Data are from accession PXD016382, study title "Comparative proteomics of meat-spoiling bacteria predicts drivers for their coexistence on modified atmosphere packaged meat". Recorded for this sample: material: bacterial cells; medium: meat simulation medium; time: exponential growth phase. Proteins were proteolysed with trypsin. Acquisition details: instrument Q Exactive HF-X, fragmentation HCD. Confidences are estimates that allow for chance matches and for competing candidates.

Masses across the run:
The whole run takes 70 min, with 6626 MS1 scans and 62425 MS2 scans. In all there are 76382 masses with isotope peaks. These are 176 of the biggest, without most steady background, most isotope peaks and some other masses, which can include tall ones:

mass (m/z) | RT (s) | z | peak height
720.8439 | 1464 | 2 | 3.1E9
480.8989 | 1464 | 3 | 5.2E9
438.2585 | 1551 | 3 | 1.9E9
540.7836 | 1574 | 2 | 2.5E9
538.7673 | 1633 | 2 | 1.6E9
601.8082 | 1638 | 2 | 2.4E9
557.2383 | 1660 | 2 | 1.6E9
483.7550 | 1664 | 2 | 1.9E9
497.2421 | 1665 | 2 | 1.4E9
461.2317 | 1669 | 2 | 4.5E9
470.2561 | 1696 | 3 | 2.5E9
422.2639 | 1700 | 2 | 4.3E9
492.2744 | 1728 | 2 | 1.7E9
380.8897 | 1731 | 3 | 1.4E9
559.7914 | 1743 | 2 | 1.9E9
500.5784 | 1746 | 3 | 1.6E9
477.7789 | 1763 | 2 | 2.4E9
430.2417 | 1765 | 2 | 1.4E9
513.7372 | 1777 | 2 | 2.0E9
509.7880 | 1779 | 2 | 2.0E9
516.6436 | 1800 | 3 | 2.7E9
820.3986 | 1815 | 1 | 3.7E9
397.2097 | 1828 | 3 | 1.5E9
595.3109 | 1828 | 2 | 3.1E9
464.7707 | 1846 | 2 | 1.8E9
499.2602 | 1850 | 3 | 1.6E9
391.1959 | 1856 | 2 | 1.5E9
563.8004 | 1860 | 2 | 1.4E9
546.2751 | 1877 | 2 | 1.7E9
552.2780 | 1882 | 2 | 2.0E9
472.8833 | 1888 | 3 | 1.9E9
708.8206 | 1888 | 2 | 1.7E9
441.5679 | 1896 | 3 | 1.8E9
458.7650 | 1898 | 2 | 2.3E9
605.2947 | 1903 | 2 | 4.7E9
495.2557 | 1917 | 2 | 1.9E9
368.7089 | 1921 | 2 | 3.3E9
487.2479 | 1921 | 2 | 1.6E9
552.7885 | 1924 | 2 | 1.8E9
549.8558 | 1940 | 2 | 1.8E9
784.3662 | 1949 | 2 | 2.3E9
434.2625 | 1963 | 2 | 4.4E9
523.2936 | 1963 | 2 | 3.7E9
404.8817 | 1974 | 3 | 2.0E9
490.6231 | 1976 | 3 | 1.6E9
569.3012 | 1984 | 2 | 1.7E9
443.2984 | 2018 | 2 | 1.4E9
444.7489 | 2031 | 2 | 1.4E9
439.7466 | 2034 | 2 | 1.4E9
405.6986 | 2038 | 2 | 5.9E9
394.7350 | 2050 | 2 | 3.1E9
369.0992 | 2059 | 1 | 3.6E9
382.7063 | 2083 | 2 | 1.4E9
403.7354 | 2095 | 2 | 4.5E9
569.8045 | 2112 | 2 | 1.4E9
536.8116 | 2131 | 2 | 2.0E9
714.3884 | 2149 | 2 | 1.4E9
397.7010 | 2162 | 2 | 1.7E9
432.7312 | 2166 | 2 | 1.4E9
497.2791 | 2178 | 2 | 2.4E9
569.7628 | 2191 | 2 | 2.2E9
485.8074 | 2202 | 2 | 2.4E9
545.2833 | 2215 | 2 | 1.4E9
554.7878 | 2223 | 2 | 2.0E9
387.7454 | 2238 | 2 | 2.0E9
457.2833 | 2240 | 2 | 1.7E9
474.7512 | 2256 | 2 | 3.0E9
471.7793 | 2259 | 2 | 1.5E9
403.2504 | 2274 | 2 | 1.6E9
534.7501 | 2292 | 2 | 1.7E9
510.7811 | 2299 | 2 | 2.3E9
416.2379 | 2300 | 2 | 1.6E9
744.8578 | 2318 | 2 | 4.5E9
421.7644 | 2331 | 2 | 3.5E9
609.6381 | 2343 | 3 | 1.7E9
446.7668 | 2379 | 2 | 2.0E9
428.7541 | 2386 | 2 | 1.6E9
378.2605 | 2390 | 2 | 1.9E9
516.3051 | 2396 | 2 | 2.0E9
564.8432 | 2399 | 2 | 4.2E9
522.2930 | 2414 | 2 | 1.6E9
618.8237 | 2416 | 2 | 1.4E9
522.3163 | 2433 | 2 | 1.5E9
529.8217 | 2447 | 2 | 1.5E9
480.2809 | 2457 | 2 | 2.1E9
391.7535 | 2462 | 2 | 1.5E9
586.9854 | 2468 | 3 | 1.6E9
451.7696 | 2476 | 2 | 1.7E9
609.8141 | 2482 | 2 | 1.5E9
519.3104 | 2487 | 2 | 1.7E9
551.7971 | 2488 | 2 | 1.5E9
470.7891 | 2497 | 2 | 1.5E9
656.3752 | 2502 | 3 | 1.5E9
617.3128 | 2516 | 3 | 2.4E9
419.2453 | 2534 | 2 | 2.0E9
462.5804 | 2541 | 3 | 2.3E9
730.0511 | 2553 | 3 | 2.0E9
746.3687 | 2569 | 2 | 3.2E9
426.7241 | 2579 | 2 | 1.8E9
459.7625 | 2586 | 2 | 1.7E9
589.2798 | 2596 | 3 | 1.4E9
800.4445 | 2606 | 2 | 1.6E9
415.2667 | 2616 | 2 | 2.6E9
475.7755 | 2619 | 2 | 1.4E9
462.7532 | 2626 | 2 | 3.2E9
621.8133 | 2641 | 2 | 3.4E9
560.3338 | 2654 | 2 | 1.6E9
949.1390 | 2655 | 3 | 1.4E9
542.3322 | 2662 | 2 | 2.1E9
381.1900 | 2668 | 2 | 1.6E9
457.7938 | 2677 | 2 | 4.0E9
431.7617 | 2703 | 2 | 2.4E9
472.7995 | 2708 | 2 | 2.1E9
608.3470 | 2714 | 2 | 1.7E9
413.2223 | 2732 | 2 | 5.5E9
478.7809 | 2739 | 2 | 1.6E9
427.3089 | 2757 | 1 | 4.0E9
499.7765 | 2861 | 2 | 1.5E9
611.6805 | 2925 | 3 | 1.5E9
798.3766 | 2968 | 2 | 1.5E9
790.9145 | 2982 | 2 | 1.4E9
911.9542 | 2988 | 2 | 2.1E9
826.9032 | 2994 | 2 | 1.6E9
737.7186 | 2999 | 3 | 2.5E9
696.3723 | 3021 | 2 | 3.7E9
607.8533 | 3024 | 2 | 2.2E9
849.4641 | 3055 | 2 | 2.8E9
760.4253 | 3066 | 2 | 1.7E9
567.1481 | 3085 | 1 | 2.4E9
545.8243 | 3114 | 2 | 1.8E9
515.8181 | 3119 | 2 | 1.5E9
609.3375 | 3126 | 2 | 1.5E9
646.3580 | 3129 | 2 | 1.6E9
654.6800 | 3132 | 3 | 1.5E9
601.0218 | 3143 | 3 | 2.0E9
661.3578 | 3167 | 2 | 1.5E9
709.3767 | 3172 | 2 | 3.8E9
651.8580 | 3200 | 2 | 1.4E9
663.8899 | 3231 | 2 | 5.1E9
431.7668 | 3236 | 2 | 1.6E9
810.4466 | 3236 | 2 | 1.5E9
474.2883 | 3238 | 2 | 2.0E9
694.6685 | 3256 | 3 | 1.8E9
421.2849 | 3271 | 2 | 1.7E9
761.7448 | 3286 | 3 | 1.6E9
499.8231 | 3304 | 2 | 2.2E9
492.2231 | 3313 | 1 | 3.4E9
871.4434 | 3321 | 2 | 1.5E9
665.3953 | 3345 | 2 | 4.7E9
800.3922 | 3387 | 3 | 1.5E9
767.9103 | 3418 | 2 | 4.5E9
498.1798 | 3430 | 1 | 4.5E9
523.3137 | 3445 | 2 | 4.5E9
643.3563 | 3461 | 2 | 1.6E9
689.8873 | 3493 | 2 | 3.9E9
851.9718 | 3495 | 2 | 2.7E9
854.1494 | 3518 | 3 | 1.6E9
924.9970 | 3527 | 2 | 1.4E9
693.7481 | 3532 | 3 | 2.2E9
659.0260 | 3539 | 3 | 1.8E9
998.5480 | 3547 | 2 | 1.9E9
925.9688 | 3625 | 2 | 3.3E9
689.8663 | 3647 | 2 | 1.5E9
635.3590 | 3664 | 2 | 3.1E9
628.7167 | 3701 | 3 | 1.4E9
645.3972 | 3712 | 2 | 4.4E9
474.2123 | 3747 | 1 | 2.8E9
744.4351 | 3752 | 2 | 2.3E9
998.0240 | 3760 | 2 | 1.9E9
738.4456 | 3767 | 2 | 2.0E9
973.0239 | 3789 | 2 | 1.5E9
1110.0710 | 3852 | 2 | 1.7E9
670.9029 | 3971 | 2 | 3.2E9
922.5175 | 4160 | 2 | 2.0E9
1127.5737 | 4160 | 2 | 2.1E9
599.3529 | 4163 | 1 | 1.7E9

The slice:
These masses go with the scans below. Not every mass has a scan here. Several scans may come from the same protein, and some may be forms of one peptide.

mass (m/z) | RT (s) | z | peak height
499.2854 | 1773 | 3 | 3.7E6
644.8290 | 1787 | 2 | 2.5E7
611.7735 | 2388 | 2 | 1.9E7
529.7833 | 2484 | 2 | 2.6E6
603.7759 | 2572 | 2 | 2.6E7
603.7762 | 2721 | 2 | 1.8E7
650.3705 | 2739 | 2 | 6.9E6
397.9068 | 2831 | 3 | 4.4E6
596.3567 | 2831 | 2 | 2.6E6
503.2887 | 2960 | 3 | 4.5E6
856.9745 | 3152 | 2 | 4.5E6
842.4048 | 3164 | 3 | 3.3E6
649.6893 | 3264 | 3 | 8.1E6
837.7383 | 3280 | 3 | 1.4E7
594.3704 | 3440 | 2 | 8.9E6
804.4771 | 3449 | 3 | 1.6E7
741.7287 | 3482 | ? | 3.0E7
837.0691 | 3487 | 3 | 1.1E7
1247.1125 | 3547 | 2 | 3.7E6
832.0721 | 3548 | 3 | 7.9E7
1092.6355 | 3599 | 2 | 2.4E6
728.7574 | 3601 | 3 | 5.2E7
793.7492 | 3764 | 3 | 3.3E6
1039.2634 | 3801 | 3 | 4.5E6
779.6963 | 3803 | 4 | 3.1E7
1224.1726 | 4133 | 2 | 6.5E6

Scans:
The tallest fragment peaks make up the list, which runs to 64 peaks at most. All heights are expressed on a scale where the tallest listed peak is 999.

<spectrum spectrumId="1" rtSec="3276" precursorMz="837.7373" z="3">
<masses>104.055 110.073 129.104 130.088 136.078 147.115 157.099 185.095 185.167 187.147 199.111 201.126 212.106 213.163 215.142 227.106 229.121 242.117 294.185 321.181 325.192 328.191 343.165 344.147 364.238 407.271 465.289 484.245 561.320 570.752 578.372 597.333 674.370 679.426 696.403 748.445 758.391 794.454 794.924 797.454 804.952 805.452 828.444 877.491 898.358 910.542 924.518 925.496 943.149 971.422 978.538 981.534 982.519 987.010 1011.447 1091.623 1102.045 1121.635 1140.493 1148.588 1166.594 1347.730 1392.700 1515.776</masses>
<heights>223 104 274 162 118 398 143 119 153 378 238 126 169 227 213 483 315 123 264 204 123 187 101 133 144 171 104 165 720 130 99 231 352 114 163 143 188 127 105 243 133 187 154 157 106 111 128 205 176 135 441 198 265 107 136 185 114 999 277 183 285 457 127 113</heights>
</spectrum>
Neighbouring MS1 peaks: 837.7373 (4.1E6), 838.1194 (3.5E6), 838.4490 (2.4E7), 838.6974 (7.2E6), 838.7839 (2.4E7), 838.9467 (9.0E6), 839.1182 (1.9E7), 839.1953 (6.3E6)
Peptide matches:
- TLDDSHDNIEMM[Oxidation]ITENQVLFK selected as M+2 (low)
- TLDDSHDNIEM[Oxidation]MITENQVLFK selected as M+2 (low)
What each peak is for the first candidate: {"104.055": "imm. M", "110.073": "imm. H", "129.104": "y1-H2O", "130.088": "y1-NH3", "147.115": "y1", "187.147": "a2", "215.142": "b2", "294.185": "y2", "343.165": "int. DNI", "344.147": "int. LDD", "407.271": "y3", "570.752": "b10 2+", "748.445": "y6", "877.491": "y7", "898.358": "b8", "978.538": "y8", "1011.447": "b9", "1091.623": "y9", "1140.493": "b10"}

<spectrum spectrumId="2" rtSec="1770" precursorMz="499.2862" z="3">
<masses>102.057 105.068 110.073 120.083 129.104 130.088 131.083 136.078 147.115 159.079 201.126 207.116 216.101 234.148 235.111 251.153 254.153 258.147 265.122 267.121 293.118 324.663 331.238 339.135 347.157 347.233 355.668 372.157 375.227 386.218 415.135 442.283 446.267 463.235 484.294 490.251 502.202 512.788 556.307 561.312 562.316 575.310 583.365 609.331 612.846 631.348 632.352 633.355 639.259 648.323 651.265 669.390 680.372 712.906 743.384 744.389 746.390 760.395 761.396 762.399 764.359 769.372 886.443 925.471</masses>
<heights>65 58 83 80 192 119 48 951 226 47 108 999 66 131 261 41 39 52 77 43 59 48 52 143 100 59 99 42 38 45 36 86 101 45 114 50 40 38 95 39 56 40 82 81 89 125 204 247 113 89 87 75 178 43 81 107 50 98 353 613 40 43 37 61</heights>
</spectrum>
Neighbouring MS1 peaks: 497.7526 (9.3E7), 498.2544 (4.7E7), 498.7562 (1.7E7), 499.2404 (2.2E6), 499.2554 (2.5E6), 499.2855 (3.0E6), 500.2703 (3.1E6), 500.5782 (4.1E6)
Peptide matches:
- ASLLSHEGKNNVVK (fairly high)
What each peak is: {"102.057": "imm. E", "110.073": "imm. H", "129.104": "y1-H2O", "130.088": "y1-NH3", "131.083": "a2", "147.115": "y1", "159.079": "b2", "254.153": "b3-H2O", "512.788": "y9 2+", "556.307": "y10 2+", "612.846": "y11 2+", "669.390": "y12 2+", "712.906": "y13 2+"}
Looks chimeric with: AYEANDAIK (2+, m/z 497.75): b2 235.111, y3 331.238, y4 446.267, y6 631.348, y7 760.395

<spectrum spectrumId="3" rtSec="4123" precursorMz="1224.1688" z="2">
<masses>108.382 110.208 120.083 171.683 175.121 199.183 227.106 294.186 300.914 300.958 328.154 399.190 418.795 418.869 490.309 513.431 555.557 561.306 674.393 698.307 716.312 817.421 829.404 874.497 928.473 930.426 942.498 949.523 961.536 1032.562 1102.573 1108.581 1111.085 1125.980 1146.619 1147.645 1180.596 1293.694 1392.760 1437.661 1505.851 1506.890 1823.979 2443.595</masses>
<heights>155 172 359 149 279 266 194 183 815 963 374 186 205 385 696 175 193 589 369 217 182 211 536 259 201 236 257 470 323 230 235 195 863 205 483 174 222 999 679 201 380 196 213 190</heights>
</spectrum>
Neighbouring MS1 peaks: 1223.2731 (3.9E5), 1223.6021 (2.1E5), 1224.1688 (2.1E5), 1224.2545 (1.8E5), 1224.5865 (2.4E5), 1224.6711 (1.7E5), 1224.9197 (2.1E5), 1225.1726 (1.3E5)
Peptide matches:
- LIPETASTEIVFNASSLLGSIER (high)
What each peak is: {"120.083": "imm. F", "175.121": "y1", "199.183": "a2", "227.106": "int. PE", "328.154": "int. PET", "399.190": "int. PETA", "561.306": "y5", "674.393": "y6", "874.497": "y8", "942.498": "b9", "961.536": "y9", "1032.562": "y10", "1102.573": "y21-NH3 2+", "1111.085": "y21 2+", "1146.619": "y11", "1293.694": "y12", "1392.760": "y13", "1505.851": "y14"}

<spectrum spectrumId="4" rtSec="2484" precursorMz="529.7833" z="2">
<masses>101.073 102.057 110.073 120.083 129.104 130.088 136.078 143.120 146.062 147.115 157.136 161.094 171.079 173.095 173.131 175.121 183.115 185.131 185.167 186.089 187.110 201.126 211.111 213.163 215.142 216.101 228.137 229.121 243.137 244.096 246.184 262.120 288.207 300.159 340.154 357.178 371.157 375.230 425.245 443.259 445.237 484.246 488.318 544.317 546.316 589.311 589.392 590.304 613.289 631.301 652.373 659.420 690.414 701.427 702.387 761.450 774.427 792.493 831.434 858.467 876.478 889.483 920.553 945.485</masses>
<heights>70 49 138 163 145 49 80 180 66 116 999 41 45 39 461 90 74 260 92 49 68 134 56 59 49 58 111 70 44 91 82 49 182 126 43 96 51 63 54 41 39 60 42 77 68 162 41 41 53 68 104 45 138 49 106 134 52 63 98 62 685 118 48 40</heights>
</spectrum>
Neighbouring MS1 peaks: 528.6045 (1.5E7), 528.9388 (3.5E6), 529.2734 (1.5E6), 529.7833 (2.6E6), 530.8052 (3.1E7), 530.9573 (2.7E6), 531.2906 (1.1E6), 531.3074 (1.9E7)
Peptide matches:
- LNEIADDLR (low)
What each peak is: {"102.057": "imm. E", "175.121": "y1", "211.111": "b2-NH3", "228.137": "b2", "288.207": "y2", "340.154": "b3-NH3", "357.178": "b3", "702.387": "y6", "831.434": "y7", "945.485": "y8"}

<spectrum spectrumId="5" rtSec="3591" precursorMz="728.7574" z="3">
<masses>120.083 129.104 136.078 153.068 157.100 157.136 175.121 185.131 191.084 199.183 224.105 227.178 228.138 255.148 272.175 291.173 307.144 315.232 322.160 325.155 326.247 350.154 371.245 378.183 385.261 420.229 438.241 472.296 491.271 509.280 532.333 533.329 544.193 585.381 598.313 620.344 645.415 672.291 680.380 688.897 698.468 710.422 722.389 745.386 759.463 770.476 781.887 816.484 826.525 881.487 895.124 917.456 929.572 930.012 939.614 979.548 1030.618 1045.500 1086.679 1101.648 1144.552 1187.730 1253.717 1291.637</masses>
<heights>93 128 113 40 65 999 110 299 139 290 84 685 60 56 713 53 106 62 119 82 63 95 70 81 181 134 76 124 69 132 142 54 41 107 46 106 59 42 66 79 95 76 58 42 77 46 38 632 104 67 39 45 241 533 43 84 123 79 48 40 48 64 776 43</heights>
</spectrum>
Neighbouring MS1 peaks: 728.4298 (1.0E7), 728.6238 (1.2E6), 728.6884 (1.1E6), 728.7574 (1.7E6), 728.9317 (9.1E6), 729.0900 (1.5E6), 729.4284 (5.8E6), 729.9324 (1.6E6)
Peptide matches:
- ILVPSEDDKTFIQLITPVR (fairly high)
What each peak is: {"120.083": "imm. F", "175.121": "y1", "199.183": "a2", "227.178": "b2", "228.138": "y4-NH3 2+", "326.247": "b3", "371.245": "y3", "472.296": "y4", "544.193": "int. PSEDD", "585.381": "y5", "620.344": "y16 3+", "672.291": "int. PSEDDK", "698.468": "y6", "826.525": "y7", "881.487": "y15 2+", "930.012": "y16 2+", "939.614": "y8", "979.548": "y17 2+", "1086.679": "y9", "1187.730": "y10"}

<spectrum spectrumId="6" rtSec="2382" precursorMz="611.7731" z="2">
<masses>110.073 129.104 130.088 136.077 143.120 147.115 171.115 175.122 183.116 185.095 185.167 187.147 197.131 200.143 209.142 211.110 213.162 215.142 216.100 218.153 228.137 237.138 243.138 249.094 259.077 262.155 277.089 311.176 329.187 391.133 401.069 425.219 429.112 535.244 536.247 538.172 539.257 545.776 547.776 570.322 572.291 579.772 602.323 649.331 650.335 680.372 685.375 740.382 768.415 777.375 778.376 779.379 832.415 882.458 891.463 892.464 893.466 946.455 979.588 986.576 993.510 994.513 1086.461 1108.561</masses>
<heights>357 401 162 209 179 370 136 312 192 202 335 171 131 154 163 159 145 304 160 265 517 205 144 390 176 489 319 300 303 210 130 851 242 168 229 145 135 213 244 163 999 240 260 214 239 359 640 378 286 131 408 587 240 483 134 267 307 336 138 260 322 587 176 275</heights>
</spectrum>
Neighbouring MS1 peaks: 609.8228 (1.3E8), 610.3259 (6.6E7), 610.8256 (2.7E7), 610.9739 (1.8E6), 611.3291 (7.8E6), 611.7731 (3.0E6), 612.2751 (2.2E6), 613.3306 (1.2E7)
Peptide matches:
- M[Oxidation]ENM[Oxidation]LFYSR (high)
What each peak is: {"136.077": "imm. Y", "175.122": "y1", "249.094": "a2", "259.077": "b2-H2O", "262.155": "y2", "277.089": "b2", "391.133": "b3", "425.219": "y3", "538.172": "b4", "572.291": "y4", "579.772": "p-CH4SO 2+", "685.375": "y5", "768.415": "y6-CH4SO", "832.415": "y6", "882.458": "y7-CH4SO", "946.455": "y7"}

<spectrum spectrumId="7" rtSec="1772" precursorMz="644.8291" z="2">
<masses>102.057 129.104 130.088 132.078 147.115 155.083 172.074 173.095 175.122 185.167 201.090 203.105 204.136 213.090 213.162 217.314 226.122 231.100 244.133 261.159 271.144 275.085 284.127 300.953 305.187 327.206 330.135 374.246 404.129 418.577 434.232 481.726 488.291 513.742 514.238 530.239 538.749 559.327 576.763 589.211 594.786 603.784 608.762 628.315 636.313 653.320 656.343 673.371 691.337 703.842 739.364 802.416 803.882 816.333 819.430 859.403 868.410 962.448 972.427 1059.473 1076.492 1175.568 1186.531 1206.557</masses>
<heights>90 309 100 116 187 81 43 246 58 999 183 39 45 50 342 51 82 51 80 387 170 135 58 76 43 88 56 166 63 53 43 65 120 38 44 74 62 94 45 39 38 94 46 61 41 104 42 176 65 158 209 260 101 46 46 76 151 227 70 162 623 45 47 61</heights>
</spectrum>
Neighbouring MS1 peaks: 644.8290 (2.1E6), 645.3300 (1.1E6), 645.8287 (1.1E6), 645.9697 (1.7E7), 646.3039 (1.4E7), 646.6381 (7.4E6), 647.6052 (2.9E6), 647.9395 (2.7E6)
Peptide matches:
- LVNC[Carbamidomethyl]ENANLNK (high)
What each peak is: {"102.057": "imm. E", "129.104": "y1-H2O", "130.088": "y1-NH3", "147.115": "y1", "185.167": "a2", "213.162": "b2", "244.133": "y2-NH3", "261.159": "y2", "275.085": "int. NC[Carbamidomethyl]", "327.206": "b3", "374.246": "y3", "404.129": "int. NC[Carbamidomethyl]E", "481.726": "y8 2+", "488.291": "y4", "530.239": "y9-NH3 2+", "538.749": "y9 2+", "559.327": "y5", "636.313": "p-NH3 2+", "656.343": "y6-NH3", "673.371": "y6", "802.416": "y7", "962.448": "y8", "1059.473": "y9-NH3", "1076.492": "y9", "1175.568": "y10"}

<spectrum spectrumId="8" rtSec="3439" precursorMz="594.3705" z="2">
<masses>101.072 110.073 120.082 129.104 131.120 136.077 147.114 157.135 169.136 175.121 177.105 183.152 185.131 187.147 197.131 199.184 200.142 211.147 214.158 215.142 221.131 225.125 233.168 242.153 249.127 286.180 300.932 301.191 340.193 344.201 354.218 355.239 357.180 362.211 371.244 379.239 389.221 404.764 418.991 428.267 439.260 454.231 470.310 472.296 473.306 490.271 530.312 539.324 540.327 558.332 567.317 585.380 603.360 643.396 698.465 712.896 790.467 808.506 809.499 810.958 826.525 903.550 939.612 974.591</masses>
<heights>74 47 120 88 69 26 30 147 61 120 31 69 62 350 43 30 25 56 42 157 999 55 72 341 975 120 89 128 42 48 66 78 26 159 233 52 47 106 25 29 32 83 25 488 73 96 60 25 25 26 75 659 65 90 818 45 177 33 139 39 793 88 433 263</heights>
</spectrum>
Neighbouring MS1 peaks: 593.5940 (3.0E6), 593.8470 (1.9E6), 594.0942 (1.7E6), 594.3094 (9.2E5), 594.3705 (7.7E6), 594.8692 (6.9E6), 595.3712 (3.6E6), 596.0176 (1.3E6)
Against scan 5, the neutral mass is about 996.52 Da lighter. Recurring here: scan 5's y1, y3, y4, y5, y6, y7 and y8.
Peptide matches:
- TFIQLITPVR (high)
What each peak is: {"101.072": "imm. Q", "120.082": "imm. F", "169.136": "int. PV-CO", "175.121": "y1", "197.131": "int. PV", "214.158": "int. IQ-CO", "221.131": "a2", "242.153": "int. IQ", "249.127": "b2", "344.201": "b3-H2O", "354.218": "y3-NH3", "355.239": "int. IQL", "362.211": "b3", "371.244": "y3", "389.221": "int. FIQ", "404.764": "y7-H2O 2+", "470.310": "y8 2+", "472.296": "y4", "490.271": "b4", "585.380": "y5", "603.360": "b5", "698.465": "y6", "809.499": "y7-NH3", "826.525": "y7", "939.612": "y8"}
Looks chimeric with: TIALFINQIR (2+, m/z 594.87): b2 215.142, b3 286.180, y4 530.312, y5 643.396, y6 790.467, y7 903.550, y8 974.591

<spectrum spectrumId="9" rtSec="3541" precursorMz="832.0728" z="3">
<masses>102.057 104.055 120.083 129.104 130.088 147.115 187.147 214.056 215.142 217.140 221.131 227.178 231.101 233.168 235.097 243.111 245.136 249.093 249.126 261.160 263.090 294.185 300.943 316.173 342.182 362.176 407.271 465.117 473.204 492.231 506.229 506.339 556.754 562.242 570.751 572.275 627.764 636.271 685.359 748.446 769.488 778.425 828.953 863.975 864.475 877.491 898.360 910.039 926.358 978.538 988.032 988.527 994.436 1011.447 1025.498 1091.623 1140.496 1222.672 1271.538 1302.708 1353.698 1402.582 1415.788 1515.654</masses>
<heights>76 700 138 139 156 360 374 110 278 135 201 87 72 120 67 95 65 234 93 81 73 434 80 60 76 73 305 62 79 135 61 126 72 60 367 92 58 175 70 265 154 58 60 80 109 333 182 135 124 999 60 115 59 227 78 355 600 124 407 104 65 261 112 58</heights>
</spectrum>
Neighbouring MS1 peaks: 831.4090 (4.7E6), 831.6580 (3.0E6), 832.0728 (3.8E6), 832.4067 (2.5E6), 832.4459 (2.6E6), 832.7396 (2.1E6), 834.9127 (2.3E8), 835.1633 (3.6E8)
Peptide matches:
- TLDDSHDNIEMMITENQVLFK selected as M+1 (high)
What each peak is: {"102.057": "imm. E", "104.055": "imm. M", "120.083": "imm. F", "129.104": "y1-H2O", "130.088": "y1-NH3", "147.115": "y1", "187.147": "a2", "215.142": "b2", "217.140": "int. MI-CO", "231.101": "int. TE", "235.097": "int. MM-CO", "243.111": "int. NQ", "245.136": "int. MI", "263.090": "int. MM", "294.185": "y2", "342.182": "int. NQV", "407.271": "y3", "473.204": "int. TENQ", "506.229": "b9 2+", "506.339": "y4", "562.242": "b10-NH3 2+", "570.751": "b10 2+", "627.764": "b11-NH3 2+", "636.271": "b11 2+", "748.446": "y6", "877.491": "y7", "898.360": "b8", "978.538": "y8", "994.436": "b17 2+", "1011.447": "b9", "1091.623": "y9", "1140.496": "b10", "1222.672": "y10", "1271.538": "b11", "1353.698": "y11", "1402.582": "b12", "1515.654": "b13"}

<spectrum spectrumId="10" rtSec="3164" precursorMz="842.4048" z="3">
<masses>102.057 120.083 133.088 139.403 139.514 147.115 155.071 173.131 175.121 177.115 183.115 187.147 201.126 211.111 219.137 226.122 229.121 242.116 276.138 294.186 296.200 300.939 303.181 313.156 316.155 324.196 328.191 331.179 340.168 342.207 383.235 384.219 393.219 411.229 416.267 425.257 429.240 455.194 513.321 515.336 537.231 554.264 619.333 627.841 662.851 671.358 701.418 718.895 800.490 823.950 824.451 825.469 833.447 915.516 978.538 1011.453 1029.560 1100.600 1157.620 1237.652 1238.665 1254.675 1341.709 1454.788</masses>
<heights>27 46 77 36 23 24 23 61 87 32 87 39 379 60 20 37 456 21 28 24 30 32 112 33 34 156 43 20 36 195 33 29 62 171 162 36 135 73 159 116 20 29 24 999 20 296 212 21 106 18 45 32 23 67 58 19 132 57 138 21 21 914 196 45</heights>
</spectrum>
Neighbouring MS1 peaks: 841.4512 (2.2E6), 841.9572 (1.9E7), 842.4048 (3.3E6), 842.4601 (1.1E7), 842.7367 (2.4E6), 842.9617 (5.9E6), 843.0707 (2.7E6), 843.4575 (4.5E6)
Peptide matches:
- TLDDSHDNIEM[Oxidation]M[Oxidation]ITENQVLFK (fairly high)
What each peak is: {"102.057": "imm. E", "120.083": "imm. F", "147.115": "y1", "187.147": "a2", "294.186": "y2", "978.538": "y8", "1011.453": "b9", "1238.665": "y10"}
Looks chimeric with: EVLSPGANDVWVIQR (2+, m/z 841.96): y1 175.121, b2 229.121, y2 303.181, b3 342.207, y3 416.267, b4 429.240, y4 515.336, y5 701.418, y6 800.490, y7 915.516, y8 1029.560, y9 1100.600, y10 1157.620, y11 1254.675, y12 1341.709, y13 1454.788

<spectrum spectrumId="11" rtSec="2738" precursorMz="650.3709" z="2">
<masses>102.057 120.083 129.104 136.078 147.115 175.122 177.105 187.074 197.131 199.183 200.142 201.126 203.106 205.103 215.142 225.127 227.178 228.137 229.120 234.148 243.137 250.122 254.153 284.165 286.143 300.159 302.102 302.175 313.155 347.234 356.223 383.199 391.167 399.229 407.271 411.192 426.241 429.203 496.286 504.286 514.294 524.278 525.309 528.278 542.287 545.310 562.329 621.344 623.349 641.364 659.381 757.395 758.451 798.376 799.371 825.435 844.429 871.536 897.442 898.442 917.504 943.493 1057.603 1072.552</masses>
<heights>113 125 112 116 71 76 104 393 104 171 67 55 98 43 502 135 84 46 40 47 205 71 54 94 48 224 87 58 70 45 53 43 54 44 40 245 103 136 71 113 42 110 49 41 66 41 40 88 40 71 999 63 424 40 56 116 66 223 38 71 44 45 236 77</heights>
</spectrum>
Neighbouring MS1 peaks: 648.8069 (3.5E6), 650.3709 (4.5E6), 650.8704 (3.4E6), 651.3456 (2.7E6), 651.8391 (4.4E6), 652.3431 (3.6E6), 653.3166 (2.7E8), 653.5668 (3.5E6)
Peptide matches:
- ELGEIVPSGAISK (high)
What each peak is: {"102.057": "a1", "129.104": "y1-H2O", "147.115": "y1", "187.074": "int. GE", "197.131": "int. VP", "201.126": "int. IS", "215.142": "a2", "225.127": "b2-H2O", "234.148": "y2", "243.137": "b2", "284.165": "int. VPS", "300.159": "b3", "313.155": "int. PSGA", "347.234": "y3", "399.229": "int. GEIV", "411.192": "b4-H2O", "426.241": "int. PSGAI", "429.203": "b4", "514.294": "a5", "524.278": "b5-H2O", "542.287": "b5", "562.329": "y6", "623.349": "b6-H2O", "641.364": "p-H2O 2+", "659.381": "y7", "758.451": "y8", "871.536": "y9", "1057.603": "y11"}

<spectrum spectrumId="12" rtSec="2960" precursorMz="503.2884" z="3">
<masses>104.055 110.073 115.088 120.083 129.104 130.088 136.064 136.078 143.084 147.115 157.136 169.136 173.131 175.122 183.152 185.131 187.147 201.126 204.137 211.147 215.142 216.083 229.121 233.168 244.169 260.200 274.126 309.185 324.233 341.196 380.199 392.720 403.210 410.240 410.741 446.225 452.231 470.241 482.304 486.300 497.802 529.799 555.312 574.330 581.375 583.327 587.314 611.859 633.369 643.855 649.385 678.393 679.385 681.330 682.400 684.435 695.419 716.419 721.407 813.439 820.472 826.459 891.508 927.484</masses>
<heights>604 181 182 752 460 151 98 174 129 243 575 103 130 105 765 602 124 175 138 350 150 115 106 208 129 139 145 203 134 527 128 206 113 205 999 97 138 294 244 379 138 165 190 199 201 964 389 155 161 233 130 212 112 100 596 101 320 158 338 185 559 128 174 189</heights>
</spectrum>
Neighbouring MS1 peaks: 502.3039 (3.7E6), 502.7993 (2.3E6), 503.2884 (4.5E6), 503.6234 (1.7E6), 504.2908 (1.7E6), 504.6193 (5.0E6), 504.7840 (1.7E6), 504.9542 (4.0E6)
Peptide matches:
- PILTGVNMVIEHGK (high)
What each peak is: {"104.055": "imm. M", "110.073": "imm. H", "129.104": "y1-H2O", "130.088": "y1-NH3", "147.115": "y1", "183.152": "a2", "187.147": "int. LT-CO", "204.137": "y2", "211.147": "b2", "215.142": "int. LT", "324.233": "b3", "341.196": "y3", "380.199": "int. IEH", "452.231": "y4-H2O", "470.241": "y4", "482.304": "b5", "581.375": "b6", "583.327": "y5", "643.855": "b12-H2O 2+", "678.393": "b7-NH3", "682.400": "y6", "695.419": "b7", "813.439": "y7", "826.459": "b8", "927.484": "y8"}

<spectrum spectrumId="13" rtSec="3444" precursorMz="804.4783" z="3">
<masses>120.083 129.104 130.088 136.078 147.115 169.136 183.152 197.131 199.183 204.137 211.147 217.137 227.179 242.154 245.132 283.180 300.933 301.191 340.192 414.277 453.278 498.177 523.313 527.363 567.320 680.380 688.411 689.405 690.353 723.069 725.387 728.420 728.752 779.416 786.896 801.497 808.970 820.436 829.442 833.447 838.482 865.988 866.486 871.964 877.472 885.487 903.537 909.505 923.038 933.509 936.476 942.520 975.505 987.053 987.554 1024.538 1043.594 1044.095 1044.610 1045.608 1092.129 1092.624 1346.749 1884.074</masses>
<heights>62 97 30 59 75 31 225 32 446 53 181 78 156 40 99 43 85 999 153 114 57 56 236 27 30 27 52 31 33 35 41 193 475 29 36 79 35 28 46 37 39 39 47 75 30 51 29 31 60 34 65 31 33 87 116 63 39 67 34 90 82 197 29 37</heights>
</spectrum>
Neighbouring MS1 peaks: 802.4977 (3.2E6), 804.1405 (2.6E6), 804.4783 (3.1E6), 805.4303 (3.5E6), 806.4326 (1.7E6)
Peptide matches:
- IIPLELNSALADQKYNVIIPGK selected as M+2 (medium)
- IIPLELN[Deamidated]SALADQKYNVIIPGK selected as M+1 (very low)
What each peak is for the first candidate: {"129.104": "y1-H2O", "130.088": "y1-NH3", "136.078": "imm. Y", "147.115": "y1", "199.183": "a2", "204.137": "y2", "227.179": "b2", "283.180": "y3-H2O", "301.191": "y3", "340.192": "int. PLE", "414.277": "y4", "453.278": "int. IPLE", "527.363": "y5", "567.320": "int. PLELN", "728.420": "y20 3+", "728.752": "y20 3+ 13C", "808.970": "y15 2+", "865.988": "y16 2+", "866.486": "y16 2+ 13C", "903.537": "y8", "933.509": "b17-NH3 2+", "987.053": "y18 2+", "987.554": "y18 2+ 13C", "1043.594": "y19 2+", "1044.095": "y19 2+ 13C", "1092.129": "y20 2+", "1092.624": "y20 2+ 13C"}

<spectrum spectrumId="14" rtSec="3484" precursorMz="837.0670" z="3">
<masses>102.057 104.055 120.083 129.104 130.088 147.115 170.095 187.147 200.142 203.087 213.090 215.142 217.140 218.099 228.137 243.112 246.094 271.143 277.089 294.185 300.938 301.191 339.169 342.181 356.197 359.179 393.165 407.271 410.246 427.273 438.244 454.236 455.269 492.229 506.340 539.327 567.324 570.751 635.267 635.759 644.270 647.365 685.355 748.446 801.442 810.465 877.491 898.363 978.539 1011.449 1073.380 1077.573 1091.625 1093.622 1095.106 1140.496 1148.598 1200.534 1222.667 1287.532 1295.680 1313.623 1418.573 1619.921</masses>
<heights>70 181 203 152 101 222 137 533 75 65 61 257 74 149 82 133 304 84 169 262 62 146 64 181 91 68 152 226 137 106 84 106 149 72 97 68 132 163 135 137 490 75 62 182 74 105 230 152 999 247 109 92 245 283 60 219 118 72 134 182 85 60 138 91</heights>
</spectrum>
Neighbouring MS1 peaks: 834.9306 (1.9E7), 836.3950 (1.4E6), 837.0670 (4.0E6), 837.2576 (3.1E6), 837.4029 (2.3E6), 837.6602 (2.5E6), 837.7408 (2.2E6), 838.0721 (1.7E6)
Against scan 10, this peptide measures about 16.01 Da lighter. Recurring here: scan 10's b9, y1, y2 and y8. Moved by the same mass: that scan's y10 to 1222.667.
Peptide matches:
- TLDDSHDNIEM[Oxidation]MITENQVLFK (high)
What each peak is: {"102.057": "imm. E", "104.055": "imm. M", "120.083": "imm. F", "129.104": "y1-H2O", "130.088": "y1-NH3", "147.115": "y1", "187.147": "a2", "200.142": "int. NI-CO", "215.142": "b2", "228.137": "int. NI", "243.112": "int. NQ", "277.089": "int. EM[Oxidation]", "294.185": "y2", "342.181": "int. NQV", "407.271": "y3", "455.269": "int. NQVL", "506.340": "y4", "570.751": "b10 2+", "635.267": "b11-H2O 2+", "635.759": "b11-NH3 2+", "644.270": "b11 2+", "685.355": "y11 2+", "748.446": "y6", "877.491": "y7", "898.363": "b8", "978.539": "y8", "1011.449": "b9", "1091.625": "y9", "1140.496": "b10", "1222.667": "y10", "1287.532": "b11", "1418.573": "b12"}

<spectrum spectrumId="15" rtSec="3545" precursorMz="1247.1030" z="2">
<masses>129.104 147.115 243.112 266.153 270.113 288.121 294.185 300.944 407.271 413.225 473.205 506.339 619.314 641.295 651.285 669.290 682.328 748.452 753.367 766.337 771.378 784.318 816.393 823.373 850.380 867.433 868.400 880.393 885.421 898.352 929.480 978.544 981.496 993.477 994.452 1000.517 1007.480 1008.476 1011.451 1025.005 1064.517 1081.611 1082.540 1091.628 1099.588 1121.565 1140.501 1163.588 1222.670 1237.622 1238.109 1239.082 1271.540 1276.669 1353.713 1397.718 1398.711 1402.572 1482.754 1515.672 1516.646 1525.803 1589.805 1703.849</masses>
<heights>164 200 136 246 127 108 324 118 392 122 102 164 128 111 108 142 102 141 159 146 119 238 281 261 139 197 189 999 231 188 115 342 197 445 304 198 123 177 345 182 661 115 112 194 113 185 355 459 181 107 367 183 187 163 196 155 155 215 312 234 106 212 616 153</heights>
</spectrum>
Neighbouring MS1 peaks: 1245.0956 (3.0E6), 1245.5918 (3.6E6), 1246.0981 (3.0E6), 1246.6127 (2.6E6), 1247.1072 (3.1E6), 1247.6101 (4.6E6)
Relative to scan 14, this peptide measures about 15.99 Da lighter. Shared peaks include scan 14's y1, y2, y3, y4, y6, y8, y9 and y10. Shifted by that mass: that scan's b11 to 1271.540, b12 to 1402.572.
Peptide matches:
- TLDDSHDNIEMMITENQVLFK (high)
What each peak is: {"129.104": "y1-H2O", "147.115": "y1", "294.185": "y2", "407.271": "y3", "473.205": "int. TENQ", "506.339": "y4", "641.295": "a6", "651.285": "b6-H2O", "669.290": "b6", "748.452": "y6", "784.318": "b7", "898.352": "b8", "978.544": "y8", "981.496": "y16 2+", "994.452": "b17 2+", "1011.451": "b9", "1025.005": "y17 2+", "1082.540": "y18 2+", "1091.628": "y9", "1140.501": "b10", "1222.670": "y10", "1238.109": "p-H2O 2+", "1271.540": "b11", "1353.713": "y11", "1402.572": "b12", "1482.754": "y12", "1515.672": "b13"}

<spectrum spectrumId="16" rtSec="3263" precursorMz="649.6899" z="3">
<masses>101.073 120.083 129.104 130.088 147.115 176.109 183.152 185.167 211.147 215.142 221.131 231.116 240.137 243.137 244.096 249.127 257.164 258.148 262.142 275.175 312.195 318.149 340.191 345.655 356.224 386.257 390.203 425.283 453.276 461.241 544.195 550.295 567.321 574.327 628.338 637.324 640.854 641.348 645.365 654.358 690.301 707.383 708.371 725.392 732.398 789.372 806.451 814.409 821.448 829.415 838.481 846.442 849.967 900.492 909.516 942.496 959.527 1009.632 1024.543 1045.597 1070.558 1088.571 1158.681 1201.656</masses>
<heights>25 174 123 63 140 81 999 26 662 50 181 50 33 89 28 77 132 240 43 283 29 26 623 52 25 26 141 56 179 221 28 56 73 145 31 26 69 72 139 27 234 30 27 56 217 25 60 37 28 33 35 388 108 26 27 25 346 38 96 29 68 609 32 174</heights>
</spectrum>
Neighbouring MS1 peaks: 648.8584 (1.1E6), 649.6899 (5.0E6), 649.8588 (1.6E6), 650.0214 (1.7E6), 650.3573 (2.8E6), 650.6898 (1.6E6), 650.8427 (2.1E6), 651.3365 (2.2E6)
Peptide matches:
- FTSPVRPFILVPSEDDK (high)
What each peak is: {"120.083": "imm. F", "129.104": "y1-H2O", "130.088": "y1-NH3", "147.115": "y1", "221.131": "a2", "231.116": "b2-H2O", "249.127": "b2", "262.142": "y2", "318.149": "b3-H2O", "345.655": "y6 2+", "690.301": "y6", "789.372": "y7", "806.451": "y14 2+", "849.967": "y15 2+", "900.492": "y16 2+", "1045.597": "b9", "1158.681": "b10"}

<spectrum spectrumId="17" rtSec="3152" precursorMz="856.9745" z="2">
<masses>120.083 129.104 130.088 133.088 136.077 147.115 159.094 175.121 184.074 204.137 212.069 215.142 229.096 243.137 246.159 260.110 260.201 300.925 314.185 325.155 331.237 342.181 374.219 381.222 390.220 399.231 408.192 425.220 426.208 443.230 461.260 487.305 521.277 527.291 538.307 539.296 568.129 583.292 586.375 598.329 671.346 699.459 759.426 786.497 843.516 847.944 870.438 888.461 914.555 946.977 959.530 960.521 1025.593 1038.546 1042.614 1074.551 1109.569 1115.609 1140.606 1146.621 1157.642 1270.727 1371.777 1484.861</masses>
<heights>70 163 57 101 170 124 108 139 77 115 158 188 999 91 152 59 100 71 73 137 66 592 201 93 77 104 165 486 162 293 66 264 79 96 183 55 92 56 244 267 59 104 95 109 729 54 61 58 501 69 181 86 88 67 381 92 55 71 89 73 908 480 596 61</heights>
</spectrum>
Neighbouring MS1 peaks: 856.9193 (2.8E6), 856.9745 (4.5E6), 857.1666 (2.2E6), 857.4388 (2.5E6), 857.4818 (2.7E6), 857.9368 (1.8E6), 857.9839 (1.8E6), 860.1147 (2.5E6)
Peptide matches:
- NNLTIDQAGSIVLQAR (fairly high)
What each peak is: {"175.121": "y1", "212.069": "b2-NH3", "215.142": "int. LT", "229.096": "b2", "246.159": "y2", "314.185": "a3", "325.155": "b3-NH3", "342.181": "b3", "374.219": "y3", "425.220": "b4-H2O", "426.208": "b4-NH3", "443.230": "b4", "487.305": "y4", "538.307": "b5-H2O", "586.375": "y5", "671.346": "b6", "699.459": "y6", "786.497": "y7", "843.516": "y8", "870.438": "b8", "914.555": "y9", "1025.593": "y10-NH3", "1042.614": "y10", "1109.569": "b11-H2O", "1140.606": "y11-NH3", "1157.642": "y11", "1270.727": "y12", "1371.777": "y13", "1484.861": "y14"}

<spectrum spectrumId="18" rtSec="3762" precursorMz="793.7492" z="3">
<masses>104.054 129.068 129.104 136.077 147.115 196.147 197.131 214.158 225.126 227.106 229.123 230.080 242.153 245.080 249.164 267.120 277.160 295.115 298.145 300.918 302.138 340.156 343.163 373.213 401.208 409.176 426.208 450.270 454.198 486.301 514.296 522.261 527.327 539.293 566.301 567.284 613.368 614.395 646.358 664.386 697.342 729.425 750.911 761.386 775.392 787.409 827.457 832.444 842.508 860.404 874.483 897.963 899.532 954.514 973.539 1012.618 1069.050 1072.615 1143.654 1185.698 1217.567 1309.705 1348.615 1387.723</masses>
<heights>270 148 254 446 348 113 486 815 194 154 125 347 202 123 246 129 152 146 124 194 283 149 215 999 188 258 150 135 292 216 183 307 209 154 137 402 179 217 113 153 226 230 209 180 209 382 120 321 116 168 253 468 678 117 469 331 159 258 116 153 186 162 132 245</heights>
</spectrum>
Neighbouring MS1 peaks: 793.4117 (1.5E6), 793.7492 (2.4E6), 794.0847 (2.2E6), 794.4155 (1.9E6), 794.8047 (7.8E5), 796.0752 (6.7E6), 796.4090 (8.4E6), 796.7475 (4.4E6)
Peptide matches:
- QIDNIMYIDEMLGLDKLPEK selected as M+1 (high)
What each peak is: {"104.054": "imm. M", "129.104": "y1-H2O", "136.077": "imm. Y", "147.115": "y1", "214.158": "a2", "225.126": "b2-NH3", "227.106": "int. PE", "229.123": "int. ID", "230.080": "int. DN", "242.153": "b2", "245.080": "int. DE", "249.164": "int. YI-CO", "267.120": "int. MY-CO", "277.160": "int. YI", "295.115": "int. MY", "340.156": "b3-NH3", "343.163": "int. IDN", "373.213": "y3", "450.270": "y8 2+", "454.198": "b4-NH3", "486.301": "y4", "566.301": "b5-H2O", "567.284": "b5-NH3", "614.395": "y5", "697.342": "b6-H2O", "729.425": "y6", "750.911": "y13 2+", "787.409": "p-H2O 3+", "832.444": "y14 2+", "842.508": "y7", "860.404": "b7-H2O", "897.963": "y15 2+", "899.532": "y8", "954.514": "y16 2+", "1012.618": "y9", "1069.050": "y18 2+", "1143.654": "y10", "1217.567": "b10-H2O", "1348.615": "b11-H2O", "1387.723": "y12"}

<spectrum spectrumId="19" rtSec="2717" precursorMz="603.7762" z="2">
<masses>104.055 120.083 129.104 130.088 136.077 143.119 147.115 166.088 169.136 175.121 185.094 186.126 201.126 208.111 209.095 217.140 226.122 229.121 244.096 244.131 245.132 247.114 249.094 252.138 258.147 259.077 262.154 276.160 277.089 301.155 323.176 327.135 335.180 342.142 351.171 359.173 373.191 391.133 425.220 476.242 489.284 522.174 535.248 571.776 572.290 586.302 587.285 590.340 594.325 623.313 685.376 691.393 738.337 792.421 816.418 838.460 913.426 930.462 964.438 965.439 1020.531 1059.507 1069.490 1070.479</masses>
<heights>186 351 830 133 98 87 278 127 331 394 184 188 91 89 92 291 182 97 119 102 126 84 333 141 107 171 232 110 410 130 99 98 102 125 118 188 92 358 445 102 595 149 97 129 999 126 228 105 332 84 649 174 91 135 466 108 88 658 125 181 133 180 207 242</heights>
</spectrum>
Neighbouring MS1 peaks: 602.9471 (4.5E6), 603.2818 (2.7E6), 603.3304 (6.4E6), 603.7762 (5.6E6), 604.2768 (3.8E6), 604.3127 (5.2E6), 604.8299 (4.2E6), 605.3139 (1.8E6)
Compared with scan 6, the neutral mass is about 15.99 Da lighter. Recurring here: that scan's b2, b3, y1, y2, y3, y4 and y5. Moved by the same mass: scan 6's b4 to 522.174, y6 to 816.418, y7 to 930.462.
Peptide matches:
- M[Oxidation]ENMLFYSR (high)
What each peak is: {"104.055": "imm. M", "120.083": "imm. F", "136.077": "imm. Y", "175.121": "y1", "244.096": "int. EN", "249.094": "a2", "259.077": "b2-H2O", "262.154": "y2", "277.089": "b2", "327.135": "b3-CH4SO", "391.133": "b3", "425.220": "y3", "522.174": "b4", "571.776": "p-CH4SO 2+", "572.290": "y4", "685.376": "y5", "816.418": "y6", "930.462": "y7", "1059.507": "y8"}
Looks chimeric with: GKDIMAQIMAK (2+, m/z 603.33): y1 147.115, b2 186.126, b3 301.155, y5 590.340, y7 792.421, y9 1020.531

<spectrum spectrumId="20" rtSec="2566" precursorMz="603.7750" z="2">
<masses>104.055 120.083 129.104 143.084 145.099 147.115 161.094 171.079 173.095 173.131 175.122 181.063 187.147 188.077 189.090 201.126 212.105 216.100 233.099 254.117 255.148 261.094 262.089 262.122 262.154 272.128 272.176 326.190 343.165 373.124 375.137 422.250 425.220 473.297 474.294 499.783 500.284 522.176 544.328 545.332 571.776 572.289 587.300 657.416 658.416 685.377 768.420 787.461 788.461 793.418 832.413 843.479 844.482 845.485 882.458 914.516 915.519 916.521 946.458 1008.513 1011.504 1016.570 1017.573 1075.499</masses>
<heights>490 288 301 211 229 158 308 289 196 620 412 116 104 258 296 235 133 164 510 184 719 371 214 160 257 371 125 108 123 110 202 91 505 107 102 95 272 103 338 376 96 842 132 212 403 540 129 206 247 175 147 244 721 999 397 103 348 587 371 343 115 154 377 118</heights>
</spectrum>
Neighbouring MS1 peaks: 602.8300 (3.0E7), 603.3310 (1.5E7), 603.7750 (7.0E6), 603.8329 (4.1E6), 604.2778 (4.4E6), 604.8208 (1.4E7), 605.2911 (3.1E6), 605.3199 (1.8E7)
Same precursor as scan 19, but 3 min earlier. A modification may sit on another residue here, which would move the fragments between the two sites. Shared peaks include scan 19's b4, y1, y2, y3, y4 and y5.
Peptide matches:
- MENM[Oxidation]LFYSR (high)
What each peak is: {"104.055": "imm. M", "120.083": "imm. F", "175.122": "y1", "233.099": "a2", "261.094": "b2", "262.154": "y2", "375.137": "b3", "425.220": "y3", "522.176": "b4", "571.776": "p-CH4SO 2+", "572.289": "y4", "685.377": "y5", "832.413": "y6", "882.458": "y7-CH4SO", "946.458": "y7", "1011.504": "y8-CH4SO", "1075.499": "y8"}
Looks chimeric with: TSTAGEIANAIR (2+, m/z 602.33): b2 189.090, y5 544.328, y6 657.416, y8 843.479, y9 914.516

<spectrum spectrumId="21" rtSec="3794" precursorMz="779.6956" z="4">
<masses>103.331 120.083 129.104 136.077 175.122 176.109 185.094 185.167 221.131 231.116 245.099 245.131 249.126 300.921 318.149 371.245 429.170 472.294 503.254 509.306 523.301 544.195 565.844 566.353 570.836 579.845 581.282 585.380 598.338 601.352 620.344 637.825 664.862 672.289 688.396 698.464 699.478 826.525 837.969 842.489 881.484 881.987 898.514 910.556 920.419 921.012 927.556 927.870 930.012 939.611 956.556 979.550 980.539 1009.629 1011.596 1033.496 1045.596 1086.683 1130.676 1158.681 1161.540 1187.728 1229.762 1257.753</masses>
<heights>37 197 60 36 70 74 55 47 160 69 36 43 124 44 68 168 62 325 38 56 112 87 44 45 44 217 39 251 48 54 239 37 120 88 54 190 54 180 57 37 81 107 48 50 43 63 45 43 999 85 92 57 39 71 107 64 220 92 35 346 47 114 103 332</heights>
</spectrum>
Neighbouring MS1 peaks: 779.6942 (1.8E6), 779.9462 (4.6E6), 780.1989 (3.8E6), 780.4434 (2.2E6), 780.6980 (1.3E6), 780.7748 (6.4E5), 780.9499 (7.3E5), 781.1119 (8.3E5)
Compared with scan 5, the neutral mass is about 931.50 Da heavier. The peaks in common include that scan's y7, y8, y9, y10, y15 2+, y16 2+, y16 3+ and y17 2+. Moved by the same mass: scan 5's b2 to 1158.681 (b10 here), b3 to 1257.753 (b11 here).
Peptide matches:
- FTSPVRPFILVPSEDDKTFIQLITPVR (high)
What each peak is: {"120.083": "imm. F", "175.122": "y1", "185.094": "int. SP", "221.131": "a2", "231.116": "b2-H2O", "245.131": "int. PF", "249.126": "b2", "318.149": "b3-H2O", "371.245": "y3", "429.170": "int. PSED", "472.294": "y4", "523.301": "b9 2+", "544.195": "int. PSEDD", "570.836": "b10-H2O 2+", "579.845": "b10 2+", "585.380": "y5", "620.344": "y16 3+", "672.289": "int. PSEDDK", "698.464": "y6", "826.525": "y7", "837.969": "y14 2+", "881.484": "y15 2+", "881.987": "y15 2+ 13C", "921.012": "y16-H2O 2+", "930.012": "y16 2+", "939.611": "y8", "956.556": "y25 3+", "979.550": "y17 2+", "1045.596": "b9", "1086.683": "y9", "1158.681": "b10", "1187.728": "y10", "1229.762": "a11", "1257.753": "b11"}

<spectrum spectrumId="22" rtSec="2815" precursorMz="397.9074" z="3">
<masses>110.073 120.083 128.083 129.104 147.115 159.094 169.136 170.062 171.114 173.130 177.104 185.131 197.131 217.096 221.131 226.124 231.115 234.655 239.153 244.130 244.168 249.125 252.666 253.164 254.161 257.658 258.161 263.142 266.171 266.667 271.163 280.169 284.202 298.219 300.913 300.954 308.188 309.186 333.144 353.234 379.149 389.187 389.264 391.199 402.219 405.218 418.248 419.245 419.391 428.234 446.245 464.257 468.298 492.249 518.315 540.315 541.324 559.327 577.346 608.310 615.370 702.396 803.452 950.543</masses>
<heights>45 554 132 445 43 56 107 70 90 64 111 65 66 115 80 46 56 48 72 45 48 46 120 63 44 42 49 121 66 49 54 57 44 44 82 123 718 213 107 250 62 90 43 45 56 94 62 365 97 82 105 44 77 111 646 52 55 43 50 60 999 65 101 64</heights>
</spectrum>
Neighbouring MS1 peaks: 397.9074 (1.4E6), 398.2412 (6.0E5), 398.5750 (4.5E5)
Peptide matches:
- IKFTSPVRPF (high)
What each peak is: {"120.083": "imm. F", "169.136": "int. PV-CO", "197.131": "int. PV", "221.131": "int. FT-CO", "231.115": "int. FT-H2O", "249.125": "int. FT", "263.142": "y2", "280.169": "b5-H2O 2+", "308.188": "y5 2+", "353.234": "int. PVR", "389.264": "b3", "402.219": "y3-NH3", "419.245": "y3", "464.257": "int. KFTS", "518.315": "y4", "559.327": "b5-H2O", "577.346": "b5", "615.370": "y5", "702.396": "y6", "803.452": "y7"}

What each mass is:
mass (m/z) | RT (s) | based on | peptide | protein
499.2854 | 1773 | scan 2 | ASLLSHEGKNNVVK | dnaN
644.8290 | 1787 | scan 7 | LVNC[Carbamidomethyl]ENANLNK | whiA
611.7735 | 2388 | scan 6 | M[Oxidation]ENM[Oxidation]LFYSR | dnaN
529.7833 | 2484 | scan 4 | LNEIADDLR (uncertain) | whiA, if the peptide is right
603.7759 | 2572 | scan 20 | MENM[Oxidation]LFYSR | dnaN
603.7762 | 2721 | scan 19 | M[Oxidation]ENMLFYSR | dnaN
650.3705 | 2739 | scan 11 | ELGEIVPSGAISK | whiA
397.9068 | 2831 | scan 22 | IKFTSPVRPF | dnaN
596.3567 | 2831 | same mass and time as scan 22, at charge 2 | IKFTSPVRPF | dnaN
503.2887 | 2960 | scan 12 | PILTGVNMVIEHGK | dnaN
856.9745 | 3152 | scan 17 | NNLTIDQAGSIVLQAR | dnaN
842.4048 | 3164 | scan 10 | TLDDSHDNIEM[Oxidation]M[Oxidation]ITENQVLFK | dnaN
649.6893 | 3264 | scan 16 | FTSPVRPFILVPSEDDK | dnaN
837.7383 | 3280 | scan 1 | TLDDSHDNIEMM[Oxidation]ITENQVLFK selected as M+2 (site uncertain) | dnaN
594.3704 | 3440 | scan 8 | TFIQLITPVR | dnaN
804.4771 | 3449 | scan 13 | IIPLELNSALADQKYNVIIPGK selected as M+2 (uncertain) | dnaN
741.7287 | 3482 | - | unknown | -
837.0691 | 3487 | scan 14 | TLDDSHDNIEM[Oxidation]MITENQVLFK | dnaN
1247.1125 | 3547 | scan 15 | TLDDSHDNIEMMITENQVLFK | dnaN
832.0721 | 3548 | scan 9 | TLDDSHDNIEMMITENQVLFK selected as M+1 | dnaN
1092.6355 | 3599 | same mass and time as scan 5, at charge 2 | ILVPSEDDKTFIQLITPVR | dnaN
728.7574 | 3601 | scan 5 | ILVPSEDDKTFIQLITPVR | dnaN
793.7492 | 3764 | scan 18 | QIDNIMYIDEMLGLDKLPEK selected as M+1 | whiA
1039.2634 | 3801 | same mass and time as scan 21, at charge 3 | FTSPVRPFILVPSEDDKTFIQLITPVR | dnaN
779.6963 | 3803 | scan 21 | FTSPVRPFILVPSEDDKTFIQLITPVR | dnaN
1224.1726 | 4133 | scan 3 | LIPETASTEIVFNASSLLGSIER | dnaN

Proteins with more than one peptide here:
- Scans 1, 2, 3, 5, 6, 8, 9, 10, 12, 13, 14, 15, 16, 17, 19, 20, 21 and 22: 12 peptides of Beta sliding clamp (dnaN, A0AAW9JT78). These scans cover residues 64-79, 159-172, 187-208, 216-245, 257-293 and 350-378 of its 380 residues.
- Scans 7, 11 and 18: 3 peptides of Probable cell division protein WhiA (whiA, A0AAW9JU02). These scans cover residues 222-232, 240-259 and 277-289 of its 315 residues. Scan 4 may belong here too.